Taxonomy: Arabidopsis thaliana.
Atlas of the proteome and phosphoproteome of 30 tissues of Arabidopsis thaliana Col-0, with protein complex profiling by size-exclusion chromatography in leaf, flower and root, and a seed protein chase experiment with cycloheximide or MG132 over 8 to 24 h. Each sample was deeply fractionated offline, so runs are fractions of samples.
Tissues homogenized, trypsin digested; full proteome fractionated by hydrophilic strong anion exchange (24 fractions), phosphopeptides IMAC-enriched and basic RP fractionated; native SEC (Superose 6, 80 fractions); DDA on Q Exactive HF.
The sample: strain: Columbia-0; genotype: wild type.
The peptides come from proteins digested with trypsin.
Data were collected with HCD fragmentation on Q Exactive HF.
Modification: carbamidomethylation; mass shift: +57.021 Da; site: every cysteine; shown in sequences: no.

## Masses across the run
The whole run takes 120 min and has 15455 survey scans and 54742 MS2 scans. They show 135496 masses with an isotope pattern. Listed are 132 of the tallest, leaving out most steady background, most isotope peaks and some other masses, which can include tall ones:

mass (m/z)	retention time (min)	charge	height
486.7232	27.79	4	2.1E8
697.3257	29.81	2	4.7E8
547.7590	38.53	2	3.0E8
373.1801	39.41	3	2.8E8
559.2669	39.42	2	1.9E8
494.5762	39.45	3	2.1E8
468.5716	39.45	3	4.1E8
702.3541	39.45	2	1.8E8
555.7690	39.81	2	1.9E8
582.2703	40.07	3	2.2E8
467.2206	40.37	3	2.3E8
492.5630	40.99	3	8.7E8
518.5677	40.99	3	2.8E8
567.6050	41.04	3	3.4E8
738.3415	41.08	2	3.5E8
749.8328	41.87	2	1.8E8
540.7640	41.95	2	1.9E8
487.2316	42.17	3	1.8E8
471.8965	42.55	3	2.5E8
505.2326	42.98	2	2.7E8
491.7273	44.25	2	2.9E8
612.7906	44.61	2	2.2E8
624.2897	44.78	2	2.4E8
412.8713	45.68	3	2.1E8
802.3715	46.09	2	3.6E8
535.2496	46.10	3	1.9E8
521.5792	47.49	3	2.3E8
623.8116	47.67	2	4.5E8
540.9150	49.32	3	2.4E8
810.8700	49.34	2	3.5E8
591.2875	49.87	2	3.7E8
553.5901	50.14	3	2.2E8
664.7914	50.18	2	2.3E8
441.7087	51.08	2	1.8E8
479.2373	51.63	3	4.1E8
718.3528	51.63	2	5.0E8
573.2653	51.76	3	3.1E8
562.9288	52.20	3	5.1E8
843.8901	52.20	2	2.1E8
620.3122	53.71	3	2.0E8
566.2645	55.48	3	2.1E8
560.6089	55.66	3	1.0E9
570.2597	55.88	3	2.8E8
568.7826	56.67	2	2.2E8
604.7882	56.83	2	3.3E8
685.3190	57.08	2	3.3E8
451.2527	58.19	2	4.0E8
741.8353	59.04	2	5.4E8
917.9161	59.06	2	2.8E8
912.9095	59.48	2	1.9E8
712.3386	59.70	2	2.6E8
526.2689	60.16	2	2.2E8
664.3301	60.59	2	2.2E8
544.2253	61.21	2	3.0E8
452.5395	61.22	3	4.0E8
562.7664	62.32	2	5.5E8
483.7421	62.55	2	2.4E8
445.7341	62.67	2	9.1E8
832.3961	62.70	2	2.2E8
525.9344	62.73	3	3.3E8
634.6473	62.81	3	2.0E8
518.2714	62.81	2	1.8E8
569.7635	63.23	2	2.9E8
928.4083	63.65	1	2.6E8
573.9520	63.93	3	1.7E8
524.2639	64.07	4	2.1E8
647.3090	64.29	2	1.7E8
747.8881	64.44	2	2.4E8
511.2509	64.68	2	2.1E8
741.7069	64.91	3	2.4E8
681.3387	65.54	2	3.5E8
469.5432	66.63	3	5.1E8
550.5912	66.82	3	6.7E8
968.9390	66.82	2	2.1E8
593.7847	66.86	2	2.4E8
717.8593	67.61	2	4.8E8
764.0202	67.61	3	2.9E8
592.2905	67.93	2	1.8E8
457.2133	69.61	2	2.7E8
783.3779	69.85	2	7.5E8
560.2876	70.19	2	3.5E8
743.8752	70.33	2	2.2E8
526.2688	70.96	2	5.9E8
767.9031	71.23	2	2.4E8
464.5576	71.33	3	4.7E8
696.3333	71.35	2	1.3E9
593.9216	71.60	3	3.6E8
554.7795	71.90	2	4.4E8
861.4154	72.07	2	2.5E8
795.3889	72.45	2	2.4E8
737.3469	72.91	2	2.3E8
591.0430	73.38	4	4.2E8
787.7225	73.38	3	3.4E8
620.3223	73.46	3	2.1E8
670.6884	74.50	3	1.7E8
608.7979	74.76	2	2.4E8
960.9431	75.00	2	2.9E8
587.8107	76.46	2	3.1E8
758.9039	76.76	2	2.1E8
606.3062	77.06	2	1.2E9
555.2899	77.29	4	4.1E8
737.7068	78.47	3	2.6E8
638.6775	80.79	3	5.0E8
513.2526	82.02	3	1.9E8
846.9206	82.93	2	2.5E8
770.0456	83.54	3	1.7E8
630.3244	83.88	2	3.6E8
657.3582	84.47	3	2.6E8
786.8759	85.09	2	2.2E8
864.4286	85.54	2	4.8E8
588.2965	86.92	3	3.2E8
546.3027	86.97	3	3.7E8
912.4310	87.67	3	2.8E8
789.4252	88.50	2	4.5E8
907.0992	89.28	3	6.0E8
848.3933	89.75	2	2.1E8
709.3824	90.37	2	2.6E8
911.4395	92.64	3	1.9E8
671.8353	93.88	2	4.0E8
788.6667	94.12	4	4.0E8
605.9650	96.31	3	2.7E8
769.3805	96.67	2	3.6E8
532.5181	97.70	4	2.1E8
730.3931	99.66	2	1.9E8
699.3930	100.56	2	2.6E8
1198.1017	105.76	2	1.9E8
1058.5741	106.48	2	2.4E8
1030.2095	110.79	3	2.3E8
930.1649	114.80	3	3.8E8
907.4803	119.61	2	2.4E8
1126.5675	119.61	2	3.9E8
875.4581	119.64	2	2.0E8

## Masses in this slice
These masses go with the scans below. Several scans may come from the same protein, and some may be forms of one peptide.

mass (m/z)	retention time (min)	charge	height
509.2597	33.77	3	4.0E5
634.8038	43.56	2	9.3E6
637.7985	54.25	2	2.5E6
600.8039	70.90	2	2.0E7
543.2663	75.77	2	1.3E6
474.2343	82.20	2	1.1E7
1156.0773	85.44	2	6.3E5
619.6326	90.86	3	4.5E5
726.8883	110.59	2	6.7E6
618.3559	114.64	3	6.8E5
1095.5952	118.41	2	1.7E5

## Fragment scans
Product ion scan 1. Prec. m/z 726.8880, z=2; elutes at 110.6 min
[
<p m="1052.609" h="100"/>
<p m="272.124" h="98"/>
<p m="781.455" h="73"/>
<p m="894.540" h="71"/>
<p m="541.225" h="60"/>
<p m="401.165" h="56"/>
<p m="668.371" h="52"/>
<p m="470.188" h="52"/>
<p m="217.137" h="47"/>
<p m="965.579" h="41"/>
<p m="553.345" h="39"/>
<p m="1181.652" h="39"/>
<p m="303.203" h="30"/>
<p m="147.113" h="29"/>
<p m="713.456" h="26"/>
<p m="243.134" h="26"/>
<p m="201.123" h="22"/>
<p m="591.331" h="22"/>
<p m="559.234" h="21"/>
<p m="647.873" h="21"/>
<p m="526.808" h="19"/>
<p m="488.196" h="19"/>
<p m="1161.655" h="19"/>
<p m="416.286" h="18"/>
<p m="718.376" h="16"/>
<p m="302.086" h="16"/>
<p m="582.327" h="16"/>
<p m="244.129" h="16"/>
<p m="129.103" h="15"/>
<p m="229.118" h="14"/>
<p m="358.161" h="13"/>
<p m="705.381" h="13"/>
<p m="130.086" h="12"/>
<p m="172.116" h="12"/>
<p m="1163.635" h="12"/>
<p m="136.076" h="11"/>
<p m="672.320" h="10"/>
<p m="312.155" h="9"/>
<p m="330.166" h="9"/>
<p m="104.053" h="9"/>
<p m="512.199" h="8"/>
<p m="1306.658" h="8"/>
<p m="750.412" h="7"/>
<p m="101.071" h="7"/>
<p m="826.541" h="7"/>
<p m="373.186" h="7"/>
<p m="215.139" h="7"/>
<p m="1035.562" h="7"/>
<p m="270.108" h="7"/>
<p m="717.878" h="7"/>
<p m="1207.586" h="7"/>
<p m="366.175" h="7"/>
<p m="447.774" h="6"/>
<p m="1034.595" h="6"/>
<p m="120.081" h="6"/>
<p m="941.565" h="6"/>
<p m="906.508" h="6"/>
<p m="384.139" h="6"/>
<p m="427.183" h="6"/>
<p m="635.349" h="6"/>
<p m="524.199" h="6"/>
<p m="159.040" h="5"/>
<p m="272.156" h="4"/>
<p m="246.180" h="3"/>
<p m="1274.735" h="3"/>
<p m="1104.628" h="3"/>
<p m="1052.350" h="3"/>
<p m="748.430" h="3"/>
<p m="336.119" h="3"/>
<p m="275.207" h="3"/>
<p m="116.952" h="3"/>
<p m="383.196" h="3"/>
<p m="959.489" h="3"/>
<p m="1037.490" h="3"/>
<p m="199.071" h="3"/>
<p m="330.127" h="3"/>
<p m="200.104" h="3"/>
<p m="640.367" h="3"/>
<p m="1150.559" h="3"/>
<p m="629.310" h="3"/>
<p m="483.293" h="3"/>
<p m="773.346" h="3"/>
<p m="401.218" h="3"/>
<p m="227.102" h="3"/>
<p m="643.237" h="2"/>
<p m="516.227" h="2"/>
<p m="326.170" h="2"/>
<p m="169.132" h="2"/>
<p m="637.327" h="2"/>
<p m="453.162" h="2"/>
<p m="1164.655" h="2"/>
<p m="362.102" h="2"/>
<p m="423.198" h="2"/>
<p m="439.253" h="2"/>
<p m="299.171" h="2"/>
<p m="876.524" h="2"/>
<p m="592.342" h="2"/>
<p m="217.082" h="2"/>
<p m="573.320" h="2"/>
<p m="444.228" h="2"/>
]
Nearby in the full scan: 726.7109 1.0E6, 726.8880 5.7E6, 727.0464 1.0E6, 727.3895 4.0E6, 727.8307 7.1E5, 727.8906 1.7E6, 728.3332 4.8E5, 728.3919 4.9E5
Peak annotations:
147.113 → y1
246.180 → y2
303.203 → y3
416.286 → y4
553.345 → y5
668.371 → y6
781.455 → y7
894.540 → y8
447.774 → y8(2+)
965.579 → y9
483.293 → y9(2+)
1052.609 → y10
526.808 → y10(2+)
1181.652 → y11
591.331 → y11(2+)
647.873 → y12(2+)
159.040 → b1
272.124 → b2
401.165 → b3
488.196 → b4
559.234 → b5
672.320 → b6
1037.490 → b9
1207.586 → b11
1306.658 → b12
129.103 → y1-H2O
130.086 → y1-NH3
876.524 → y8-H2O
1034.595 → y10-H2O
1163.635 → y11-H2O
582.327 → y11-H2O(2+)
470.188 → b4-H2O
541.225 → b5-H2O
244.129 → a2
717.878 → p-H2O(2+)
718.376 → p-NH3(2+)
199.071 → int ES-H2O
201.123 → int LD-CO
215.139 → int IE-CO
217.082 → int ES
229.118 → int LD
243.134 → int IE
312.155 → int IES-H2O
330.166 → int IES
366.175 → int LDH
423.198 → int DHLG
Shortlist:
* [+43.0058]-DIESALLDHLGVK, probable, 85%
From: Cullin-1 (AT9943_LOCUS14653, A0A7G2EVP4)

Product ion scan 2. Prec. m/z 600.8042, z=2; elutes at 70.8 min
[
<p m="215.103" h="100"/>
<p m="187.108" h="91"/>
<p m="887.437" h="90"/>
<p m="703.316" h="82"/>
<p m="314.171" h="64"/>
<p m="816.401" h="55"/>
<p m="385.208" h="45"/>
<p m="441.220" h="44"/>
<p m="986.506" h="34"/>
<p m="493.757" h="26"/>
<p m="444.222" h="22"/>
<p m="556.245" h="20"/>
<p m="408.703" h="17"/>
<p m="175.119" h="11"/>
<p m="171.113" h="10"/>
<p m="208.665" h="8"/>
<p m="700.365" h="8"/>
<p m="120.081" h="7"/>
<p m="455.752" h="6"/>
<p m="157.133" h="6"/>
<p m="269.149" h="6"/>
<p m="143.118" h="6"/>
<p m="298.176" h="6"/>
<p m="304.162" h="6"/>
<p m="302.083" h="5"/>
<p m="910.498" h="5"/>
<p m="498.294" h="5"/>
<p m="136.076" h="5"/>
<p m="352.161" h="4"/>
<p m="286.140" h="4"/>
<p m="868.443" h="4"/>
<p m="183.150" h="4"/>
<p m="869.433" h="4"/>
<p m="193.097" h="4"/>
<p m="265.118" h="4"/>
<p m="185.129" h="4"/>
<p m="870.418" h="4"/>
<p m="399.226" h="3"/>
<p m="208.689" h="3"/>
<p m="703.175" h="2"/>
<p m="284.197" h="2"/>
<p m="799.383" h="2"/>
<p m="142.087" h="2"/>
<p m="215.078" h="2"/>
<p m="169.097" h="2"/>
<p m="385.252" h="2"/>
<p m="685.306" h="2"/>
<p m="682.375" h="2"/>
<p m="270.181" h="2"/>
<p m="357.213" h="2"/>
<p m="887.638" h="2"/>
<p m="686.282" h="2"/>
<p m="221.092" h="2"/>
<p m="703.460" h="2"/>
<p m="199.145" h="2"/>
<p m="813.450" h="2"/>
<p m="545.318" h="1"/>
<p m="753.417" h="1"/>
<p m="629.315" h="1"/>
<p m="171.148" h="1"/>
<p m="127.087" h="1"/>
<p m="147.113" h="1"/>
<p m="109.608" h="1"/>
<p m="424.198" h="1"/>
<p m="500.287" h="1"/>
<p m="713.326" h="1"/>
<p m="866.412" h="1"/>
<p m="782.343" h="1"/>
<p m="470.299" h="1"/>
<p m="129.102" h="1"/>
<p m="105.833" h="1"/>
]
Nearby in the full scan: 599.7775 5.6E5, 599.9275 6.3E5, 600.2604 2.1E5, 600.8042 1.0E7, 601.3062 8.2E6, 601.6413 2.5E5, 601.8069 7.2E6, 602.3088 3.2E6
Peak annotations:
175.119 → y1
304.162 → y2
441.220 → y3
556.245 → y4
703.316 → y5
352.161 → y5(2+)
816.401 → y6
408.703 → y6(2+)
887.437 → y7
444.222 → y7(2+)
986.506 → y8
493.757 → y8(2+)
215.103 → b2
314.171 → b3
385.208 → b4
498.294 → b5
424.198 → y3-NH3
685.306 → y5-H2O
869.433 → y7-H2O
870.418 → y7-NH3
187.108 → a2
357.213 → a4
470.299 → a5
143.118 → int VA-CO
157.133 → int AI-CO
171.113 → int VA
171.148 → int VV-CO
185.129 → int AI
199.145 → int VV
270.181 → int VVA
284.197 → int VAI
120.081 → imm. F
Shortlist:
* DVVAIFDHER, secure, 99%
From: glucose-6-phosphate 1-epimerase (At4g23730, A0A1P8B8W1)

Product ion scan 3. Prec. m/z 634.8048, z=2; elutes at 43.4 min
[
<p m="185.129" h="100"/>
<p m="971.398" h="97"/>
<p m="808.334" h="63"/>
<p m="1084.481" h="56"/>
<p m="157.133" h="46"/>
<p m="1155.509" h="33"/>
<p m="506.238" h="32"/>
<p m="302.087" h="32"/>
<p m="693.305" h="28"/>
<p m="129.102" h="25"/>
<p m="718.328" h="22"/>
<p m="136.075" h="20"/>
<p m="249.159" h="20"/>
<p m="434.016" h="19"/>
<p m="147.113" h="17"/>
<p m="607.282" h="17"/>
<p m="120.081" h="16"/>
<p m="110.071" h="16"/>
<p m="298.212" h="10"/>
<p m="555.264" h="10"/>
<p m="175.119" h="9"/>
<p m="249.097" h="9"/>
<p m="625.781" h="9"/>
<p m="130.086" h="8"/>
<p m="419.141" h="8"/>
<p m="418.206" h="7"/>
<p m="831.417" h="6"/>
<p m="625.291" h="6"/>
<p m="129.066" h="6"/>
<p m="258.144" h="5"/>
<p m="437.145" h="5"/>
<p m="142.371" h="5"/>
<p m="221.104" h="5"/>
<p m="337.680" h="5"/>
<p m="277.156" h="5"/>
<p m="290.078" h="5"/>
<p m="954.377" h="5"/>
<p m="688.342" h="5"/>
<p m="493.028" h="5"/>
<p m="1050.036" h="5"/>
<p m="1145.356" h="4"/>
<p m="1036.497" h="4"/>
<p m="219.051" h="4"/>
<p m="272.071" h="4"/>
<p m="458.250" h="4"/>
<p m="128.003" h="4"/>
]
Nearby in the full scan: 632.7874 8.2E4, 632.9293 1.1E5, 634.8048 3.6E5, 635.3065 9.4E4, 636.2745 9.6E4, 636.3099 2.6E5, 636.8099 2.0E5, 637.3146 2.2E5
Peak annotations:
147.113 → y1
693.305 → y6
808.334 → y7
971.398 → y8
1084.481 → y9
1155.509 → y10
185.129 → b2
298.212 → b3
129.102 → y1-H2O
130.086 → y1-NH3
258.144 → y2-H2O
954.377 → y8-NH3
157.133 → a2
249.159 → int IY-CO
277.156 → int IY
136.075 → imm. Y
Shortlist:
* IAIYDSNSEEK, secure, 99%
From: F-box protein At5g03970 (At5g03970, Q94A64)

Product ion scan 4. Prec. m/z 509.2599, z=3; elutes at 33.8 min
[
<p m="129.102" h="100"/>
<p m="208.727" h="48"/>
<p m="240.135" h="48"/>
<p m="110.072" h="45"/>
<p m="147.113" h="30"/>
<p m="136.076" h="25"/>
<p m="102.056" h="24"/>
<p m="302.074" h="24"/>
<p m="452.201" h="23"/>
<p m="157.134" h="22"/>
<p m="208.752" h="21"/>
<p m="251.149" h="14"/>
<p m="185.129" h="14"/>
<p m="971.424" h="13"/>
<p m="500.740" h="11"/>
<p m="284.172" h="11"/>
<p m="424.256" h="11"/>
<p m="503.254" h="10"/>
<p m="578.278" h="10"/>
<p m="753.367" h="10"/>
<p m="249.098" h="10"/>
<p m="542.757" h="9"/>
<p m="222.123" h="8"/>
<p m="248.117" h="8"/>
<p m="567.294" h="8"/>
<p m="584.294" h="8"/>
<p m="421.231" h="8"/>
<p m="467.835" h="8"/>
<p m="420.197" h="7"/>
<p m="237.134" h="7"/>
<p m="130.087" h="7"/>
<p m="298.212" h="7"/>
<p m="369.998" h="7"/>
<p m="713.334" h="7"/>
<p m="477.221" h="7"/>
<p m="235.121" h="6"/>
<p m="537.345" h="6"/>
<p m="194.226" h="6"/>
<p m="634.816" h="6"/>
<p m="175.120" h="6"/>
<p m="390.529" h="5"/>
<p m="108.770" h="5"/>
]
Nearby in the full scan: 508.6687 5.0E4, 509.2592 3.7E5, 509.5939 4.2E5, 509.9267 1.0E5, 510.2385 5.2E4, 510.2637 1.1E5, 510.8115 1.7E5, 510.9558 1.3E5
Peak annotations:
147.113 → y1
284.172 → y2
421.231 → y3
584.294 → y4
713.334 → y5
971.424 → y7
542.757 → y8(2+)
578.278 → y9(2+)
634.816 → y10(2+)
129.102 → y1-H2O
130.087 → y1-NH3
240.135 → b2-H2O
424.256 → b4-H2O
537.345 → b5-H2O
102.056 → a1
503.254 → p-H2O(3+)
157.134 → int IA-CO
185.129 → int IA
298.212 → int IAL
110.072 → imm. H
136.076 → imm. Y
Shortlist:
* EKIALEEEYHHK, secure, 99%
From: Structural maintenance of chromosomes protein 6A (SMC6A, Q9FLR5)

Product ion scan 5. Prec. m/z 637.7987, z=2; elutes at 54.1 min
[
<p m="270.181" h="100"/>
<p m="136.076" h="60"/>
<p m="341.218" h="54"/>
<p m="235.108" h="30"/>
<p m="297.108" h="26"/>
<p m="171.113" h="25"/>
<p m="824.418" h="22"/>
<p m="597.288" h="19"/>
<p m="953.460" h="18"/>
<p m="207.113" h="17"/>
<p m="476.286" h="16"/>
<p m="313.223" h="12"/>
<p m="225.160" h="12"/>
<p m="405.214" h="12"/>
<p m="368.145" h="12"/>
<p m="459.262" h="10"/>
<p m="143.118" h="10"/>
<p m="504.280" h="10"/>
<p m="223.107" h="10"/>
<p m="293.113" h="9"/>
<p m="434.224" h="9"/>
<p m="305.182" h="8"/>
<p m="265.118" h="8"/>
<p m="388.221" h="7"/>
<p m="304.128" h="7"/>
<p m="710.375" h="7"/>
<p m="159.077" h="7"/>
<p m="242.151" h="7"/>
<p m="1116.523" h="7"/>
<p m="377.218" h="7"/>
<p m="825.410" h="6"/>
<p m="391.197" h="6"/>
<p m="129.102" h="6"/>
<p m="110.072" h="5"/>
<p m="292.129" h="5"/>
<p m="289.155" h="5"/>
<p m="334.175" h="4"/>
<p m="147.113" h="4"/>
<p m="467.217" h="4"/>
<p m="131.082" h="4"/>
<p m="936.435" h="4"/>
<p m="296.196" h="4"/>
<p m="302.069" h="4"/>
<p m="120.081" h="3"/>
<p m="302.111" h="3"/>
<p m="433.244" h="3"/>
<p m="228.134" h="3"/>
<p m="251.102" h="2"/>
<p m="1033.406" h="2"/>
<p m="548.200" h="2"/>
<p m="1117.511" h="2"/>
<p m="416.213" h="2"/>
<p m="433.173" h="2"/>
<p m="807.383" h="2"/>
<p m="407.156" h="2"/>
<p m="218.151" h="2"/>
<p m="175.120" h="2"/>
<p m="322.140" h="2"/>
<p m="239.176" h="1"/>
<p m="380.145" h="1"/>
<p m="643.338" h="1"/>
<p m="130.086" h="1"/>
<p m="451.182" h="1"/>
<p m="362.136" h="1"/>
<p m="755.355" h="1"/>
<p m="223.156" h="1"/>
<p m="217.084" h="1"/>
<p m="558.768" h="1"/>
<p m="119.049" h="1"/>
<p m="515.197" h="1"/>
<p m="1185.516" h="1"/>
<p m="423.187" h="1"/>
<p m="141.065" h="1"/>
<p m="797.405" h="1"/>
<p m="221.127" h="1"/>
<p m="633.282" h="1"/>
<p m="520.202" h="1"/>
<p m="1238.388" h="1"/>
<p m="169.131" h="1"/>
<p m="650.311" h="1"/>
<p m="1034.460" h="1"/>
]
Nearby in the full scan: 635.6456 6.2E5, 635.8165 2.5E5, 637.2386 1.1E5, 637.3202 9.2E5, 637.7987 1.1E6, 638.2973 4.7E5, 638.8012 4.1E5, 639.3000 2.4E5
Peak annotations:
147.113 → y1
218.151 → y2
305.182 → y3
434.224 → y4
597.288 → y5
710.375 → y6
824.418 → y7
953.460 → y8
1116.523 → y9
558.768 → y9(2+)
159.077 → b2
322.140 → b3
451.182 → b4
129.102 → y1-H2O
130.086 → y1-NH3
416.213 → y4-H2O
807.383 → y7-NH3
936.435 → y8-NH3
141.065 → b2-H2O
304.128 → b3-H2O
433.173 → b4-H2O
548.200 → b5-NH3
131.082 → a2
423.187 → a4
362.136 → int SYE-H2O
380.145 → int SYE
391.197 → int NLY
407.156 → int YEN
136.076 → imm. Y
Shortlist:
* ASYENLYESAK, secure, 99%
From: Structural maintenance of chromosomes protein 6A (SMC6A, Q9FLR5)

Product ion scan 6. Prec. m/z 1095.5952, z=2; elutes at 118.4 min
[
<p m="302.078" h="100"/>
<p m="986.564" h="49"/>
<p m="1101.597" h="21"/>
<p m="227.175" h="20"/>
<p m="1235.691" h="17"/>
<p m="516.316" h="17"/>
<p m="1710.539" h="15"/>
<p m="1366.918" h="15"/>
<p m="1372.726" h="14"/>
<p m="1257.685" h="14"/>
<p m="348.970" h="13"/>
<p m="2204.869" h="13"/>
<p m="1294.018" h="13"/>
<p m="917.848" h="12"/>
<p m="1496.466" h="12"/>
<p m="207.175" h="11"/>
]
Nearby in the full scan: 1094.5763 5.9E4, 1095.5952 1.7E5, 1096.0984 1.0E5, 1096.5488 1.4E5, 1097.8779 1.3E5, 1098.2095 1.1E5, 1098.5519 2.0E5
Peak annotations:
516.316 → y5
986.564 → y9
1101.597 → y10
1257.685 → y12
1372.726 → y13
227.175 → b2
Shortlist:
* LLYLDSLN[+0.9840]GVDPM[+15.9949]ILNALAK, probable, 85%
* LLYLDSLNGVDPM[+15.9949]ILNALAK as its M+1 isotope, outside chance, 5%
From: Ubiquitin-like-specific protease ESD4 (ESD4, Q94F30)

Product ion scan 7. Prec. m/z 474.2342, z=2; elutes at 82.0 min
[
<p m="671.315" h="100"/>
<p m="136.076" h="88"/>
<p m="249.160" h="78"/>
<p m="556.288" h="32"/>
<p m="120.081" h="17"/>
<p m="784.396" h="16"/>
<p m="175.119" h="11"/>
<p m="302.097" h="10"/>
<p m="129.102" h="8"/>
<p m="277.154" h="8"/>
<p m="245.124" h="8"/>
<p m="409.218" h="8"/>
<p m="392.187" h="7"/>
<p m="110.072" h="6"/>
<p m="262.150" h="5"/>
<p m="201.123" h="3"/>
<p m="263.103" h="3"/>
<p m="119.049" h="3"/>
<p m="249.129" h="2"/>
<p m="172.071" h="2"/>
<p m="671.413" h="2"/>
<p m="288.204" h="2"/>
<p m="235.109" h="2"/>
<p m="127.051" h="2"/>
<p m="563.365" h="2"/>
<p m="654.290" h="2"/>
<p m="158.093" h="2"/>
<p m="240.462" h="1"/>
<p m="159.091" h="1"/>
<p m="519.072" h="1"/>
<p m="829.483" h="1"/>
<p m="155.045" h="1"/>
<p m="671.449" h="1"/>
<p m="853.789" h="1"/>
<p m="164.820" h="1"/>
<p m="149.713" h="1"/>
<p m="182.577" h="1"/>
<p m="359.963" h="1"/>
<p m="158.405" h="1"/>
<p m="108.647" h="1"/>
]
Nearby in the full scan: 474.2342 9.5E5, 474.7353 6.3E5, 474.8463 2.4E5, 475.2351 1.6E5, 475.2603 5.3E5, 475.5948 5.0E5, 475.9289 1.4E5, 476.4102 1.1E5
Peak annotations:
175.119 → y1
262.150 → y2
409.218 → y3
556.288 → y4
671.315 → y5
784.396 → y6
277.154 → b2
392.187 → b3
158.093 → y1-NH3
245.124 → y2-NH3
654.290 → y5-NH3
249.160 → a2
235.109 → int FS
263.103 → int DF
120.081 → imm. F
136.076 → imm. Y
Shortlist:
* YIDFFSR, secure, 99%
From: Ubiquitin-like-specific protease ESD4 (ESD4, Q94F30)

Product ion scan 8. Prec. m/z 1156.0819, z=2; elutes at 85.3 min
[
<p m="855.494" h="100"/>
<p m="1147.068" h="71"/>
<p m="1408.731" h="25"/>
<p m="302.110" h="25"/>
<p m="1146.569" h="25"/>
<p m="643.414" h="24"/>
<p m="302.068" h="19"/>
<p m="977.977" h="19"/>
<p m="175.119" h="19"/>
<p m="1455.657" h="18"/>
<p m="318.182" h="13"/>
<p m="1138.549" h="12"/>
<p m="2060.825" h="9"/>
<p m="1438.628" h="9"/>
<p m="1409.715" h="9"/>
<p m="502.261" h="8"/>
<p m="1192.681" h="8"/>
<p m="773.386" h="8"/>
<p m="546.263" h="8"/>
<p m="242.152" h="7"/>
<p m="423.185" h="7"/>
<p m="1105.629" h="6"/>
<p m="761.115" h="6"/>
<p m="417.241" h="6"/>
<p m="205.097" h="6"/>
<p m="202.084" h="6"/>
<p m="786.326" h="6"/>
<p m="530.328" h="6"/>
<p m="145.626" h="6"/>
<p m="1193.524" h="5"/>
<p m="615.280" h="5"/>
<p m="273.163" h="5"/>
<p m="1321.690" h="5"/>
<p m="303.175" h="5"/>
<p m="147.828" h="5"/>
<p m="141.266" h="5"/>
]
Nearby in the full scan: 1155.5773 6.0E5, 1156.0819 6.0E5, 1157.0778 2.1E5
Peak annotations:
175.119 → y1
417.241 → y3
530.328 → y4
643.414 → y5
855.494 → y7
1105.629 → y9
1192.681 → y10
1321.690 → y11
1408.731 → y12
242.152 → b2
1455.657 → b13
1438.628 → b13-NH3
1146.569 → p-H2O(2+)
1147.068 → p-NH3(2+)
Shortlist:
* QLCEANSVSESHIPDILLER as its M+1 isotope, secure, 99%
From: SUMO-activating enzyme subunit 1A (SAE1A, Q8VY78)

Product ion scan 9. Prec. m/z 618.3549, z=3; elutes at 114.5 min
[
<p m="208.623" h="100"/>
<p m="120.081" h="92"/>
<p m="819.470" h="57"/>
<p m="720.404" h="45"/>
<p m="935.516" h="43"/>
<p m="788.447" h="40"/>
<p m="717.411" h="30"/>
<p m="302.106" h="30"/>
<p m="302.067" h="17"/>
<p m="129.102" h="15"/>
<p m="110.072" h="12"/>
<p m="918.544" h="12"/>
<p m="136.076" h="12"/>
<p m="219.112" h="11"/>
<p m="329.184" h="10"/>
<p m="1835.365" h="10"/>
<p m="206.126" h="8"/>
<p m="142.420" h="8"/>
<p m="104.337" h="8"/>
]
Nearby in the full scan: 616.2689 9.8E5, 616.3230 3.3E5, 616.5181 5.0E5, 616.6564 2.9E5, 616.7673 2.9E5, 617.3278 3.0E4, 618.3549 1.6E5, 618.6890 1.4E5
Peak annotations:
717.411 → y6
788.447 → y7
935.516 → y8
720.404 → b6
819.470 → b7
918.544 → b8
129.102 → y1-H2O
219.112 → int FA
110.072 → imm. H
120.081 → imm. F
Shortlist:
* VQHELLVVFASQLLEK, probable, 90%
From: Cullin-1 (AT9943_LOCUS14653, A0A7G2EVP4)

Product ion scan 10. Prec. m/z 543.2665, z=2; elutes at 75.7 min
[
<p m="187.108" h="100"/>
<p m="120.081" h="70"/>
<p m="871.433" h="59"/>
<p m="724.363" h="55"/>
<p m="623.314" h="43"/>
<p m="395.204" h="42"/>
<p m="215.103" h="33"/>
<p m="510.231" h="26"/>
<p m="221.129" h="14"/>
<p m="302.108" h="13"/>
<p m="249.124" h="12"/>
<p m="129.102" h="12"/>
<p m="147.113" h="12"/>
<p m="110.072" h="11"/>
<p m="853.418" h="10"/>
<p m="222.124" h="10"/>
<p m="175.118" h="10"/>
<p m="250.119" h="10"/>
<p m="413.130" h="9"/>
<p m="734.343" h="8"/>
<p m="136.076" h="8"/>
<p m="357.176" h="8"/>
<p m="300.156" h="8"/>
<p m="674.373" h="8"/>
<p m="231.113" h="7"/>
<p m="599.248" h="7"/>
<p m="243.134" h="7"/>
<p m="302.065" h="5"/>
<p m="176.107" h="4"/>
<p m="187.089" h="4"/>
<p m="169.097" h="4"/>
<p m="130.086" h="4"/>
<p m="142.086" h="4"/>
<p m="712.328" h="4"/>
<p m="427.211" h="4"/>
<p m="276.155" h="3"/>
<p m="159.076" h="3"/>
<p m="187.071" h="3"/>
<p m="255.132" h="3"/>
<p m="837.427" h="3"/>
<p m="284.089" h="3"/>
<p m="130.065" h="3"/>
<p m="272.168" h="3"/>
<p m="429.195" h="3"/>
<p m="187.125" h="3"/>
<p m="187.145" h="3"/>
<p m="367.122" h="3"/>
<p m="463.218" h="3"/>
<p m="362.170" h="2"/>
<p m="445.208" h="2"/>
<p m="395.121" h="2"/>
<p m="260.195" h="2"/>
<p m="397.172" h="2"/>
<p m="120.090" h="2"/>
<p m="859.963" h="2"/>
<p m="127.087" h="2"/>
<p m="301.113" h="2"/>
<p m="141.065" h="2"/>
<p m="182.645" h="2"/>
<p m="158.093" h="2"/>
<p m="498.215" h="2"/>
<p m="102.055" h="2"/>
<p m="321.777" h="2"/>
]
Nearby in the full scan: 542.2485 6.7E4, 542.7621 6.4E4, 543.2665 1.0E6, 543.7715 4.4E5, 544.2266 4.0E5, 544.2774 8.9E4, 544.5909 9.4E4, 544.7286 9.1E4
Peak annotations:
175.118 → y1
395.204 → y3
510.231 → y4
623.314 → y5
724.363 → y6
871.433 → y7
215.103 → b2
362.170 → b3
463.218 → b4
158.093 → y1-NH3
853.418 → y7-H2O
427.211 → y7-H2O(2+)
445.208 → b4-H2O
187.108 → a2
221.129 → int FT-CO
231.113 → int FT-H2O
249.124 → int FT
120.081 → imm. F
136.076 → imm. Y
Shortlist:
* DVFTIDGYR, secure, 99%
From: Structural maintenance of chromosomes protein 6A (SMC6A, Q9FLR5)

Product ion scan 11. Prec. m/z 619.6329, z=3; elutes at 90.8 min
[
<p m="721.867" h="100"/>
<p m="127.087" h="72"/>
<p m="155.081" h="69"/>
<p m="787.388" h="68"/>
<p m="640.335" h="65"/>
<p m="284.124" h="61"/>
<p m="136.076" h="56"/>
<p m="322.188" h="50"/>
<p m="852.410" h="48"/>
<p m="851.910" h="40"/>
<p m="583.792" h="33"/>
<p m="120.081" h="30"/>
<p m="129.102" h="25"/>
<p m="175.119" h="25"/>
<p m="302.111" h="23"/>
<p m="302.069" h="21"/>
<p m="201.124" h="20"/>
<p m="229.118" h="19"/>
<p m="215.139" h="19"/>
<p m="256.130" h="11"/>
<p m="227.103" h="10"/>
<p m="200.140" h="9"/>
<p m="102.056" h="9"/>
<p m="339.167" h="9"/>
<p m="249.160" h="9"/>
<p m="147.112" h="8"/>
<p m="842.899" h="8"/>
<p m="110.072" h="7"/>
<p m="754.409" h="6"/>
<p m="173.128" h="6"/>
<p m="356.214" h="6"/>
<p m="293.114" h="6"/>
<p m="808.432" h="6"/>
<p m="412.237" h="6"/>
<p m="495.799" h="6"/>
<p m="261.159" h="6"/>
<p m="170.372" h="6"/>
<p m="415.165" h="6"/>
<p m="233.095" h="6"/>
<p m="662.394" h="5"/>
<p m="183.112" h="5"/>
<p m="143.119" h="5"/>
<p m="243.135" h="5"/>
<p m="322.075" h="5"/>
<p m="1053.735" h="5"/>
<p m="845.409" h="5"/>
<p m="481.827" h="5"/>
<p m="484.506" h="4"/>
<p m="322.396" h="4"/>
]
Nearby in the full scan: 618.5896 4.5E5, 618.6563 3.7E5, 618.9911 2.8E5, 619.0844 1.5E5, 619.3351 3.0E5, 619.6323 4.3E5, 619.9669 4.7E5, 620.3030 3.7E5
Peak annotations:
175.119 → y1
322.188 → y2
583.792 → y9(2+)
640.335 → y10(2+)
721.867 → y11(2+)
787.388 → y12(2+)
851.910 → y13(2+)
155.081 → b2
284.124 → b3
415.165 → b4
842.899 → y13-H2O(2+)
127.087 → a2
256.130 → a3
173.128 → int IS-CO
183.112 → int IS-H2O
201.124 → int IS
215.139 → int EI-CO
227.103 → int PE
243.135 → int EI
102.056 → imm. E
120.081 → imm. F
136.076 → imm. Y
852.410 → y13(2+) isotope
Shortlist:
* GPEMYISEEIRTEFR, secure, 99%
From: hypothetical protein (AXX17_At5g56720, A0A178UDG0)

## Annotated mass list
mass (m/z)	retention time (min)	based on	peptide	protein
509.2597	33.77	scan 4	EKIALEEEYHHK	SMC6A
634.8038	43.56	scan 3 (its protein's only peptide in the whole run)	IAIYDSNSEEK	At5g03970 (rests on one peptide)
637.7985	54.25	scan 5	ASYENLYESAK	SMC6A
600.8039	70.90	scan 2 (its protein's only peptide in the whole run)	DVVAIFDHER	glucose-6-phosphate 1-epimerase (A0A1P8B8W1) (rests on one peptide)
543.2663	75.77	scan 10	DVFTIDGYR	SMC6A
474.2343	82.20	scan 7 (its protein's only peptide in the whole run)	YIDFFSR	ESD4 (rests on one peptide)
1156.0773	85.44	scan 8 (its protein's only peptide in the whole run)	QLCEANSVSESHIPDILLER as its M+1 isotope	SAE1A (rests on one peptide)
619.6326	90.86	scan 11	GPEMYISEEIRTEFR	hypothetical protein (A0A178UDG0)
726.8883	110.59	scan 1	[+43.0058]-DIESALLDHLGVK	Cullin-1 (A0A7G2EVP4)
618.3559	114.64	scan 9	VQHELLVVFASQLLEK	Cullin-1 (A0A7G2EVP4)
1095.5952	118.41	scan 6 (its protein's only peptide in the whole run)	LLYLDSLN[+0.9840]GVDPM[+15.9949]ILNALAK	ESD4 (rests on one peptide)

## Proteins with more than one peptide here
- Scans 1 and 9: 2 peptides of Cullin-1 (AT9943_LOCUS14653, A0A7G2EVP4). These scans cover residues 251-266 and 894-906 of its 1007 residues.
- Scans 4, 5 and 10: 3 peptides of Structural maintenance of chromosomes protein 6A (SMC6A, Q9FLR5). These scans cover residues 332-343, 604-612 and 756-766 of its 1058 residues.
- Scans 6 and 7: 2 peptides of Ubiquitin-like-specific protease ESD4 (ESD4, Q94F30). These scans cover residues 393-412 and 455-461 of its 489 residues.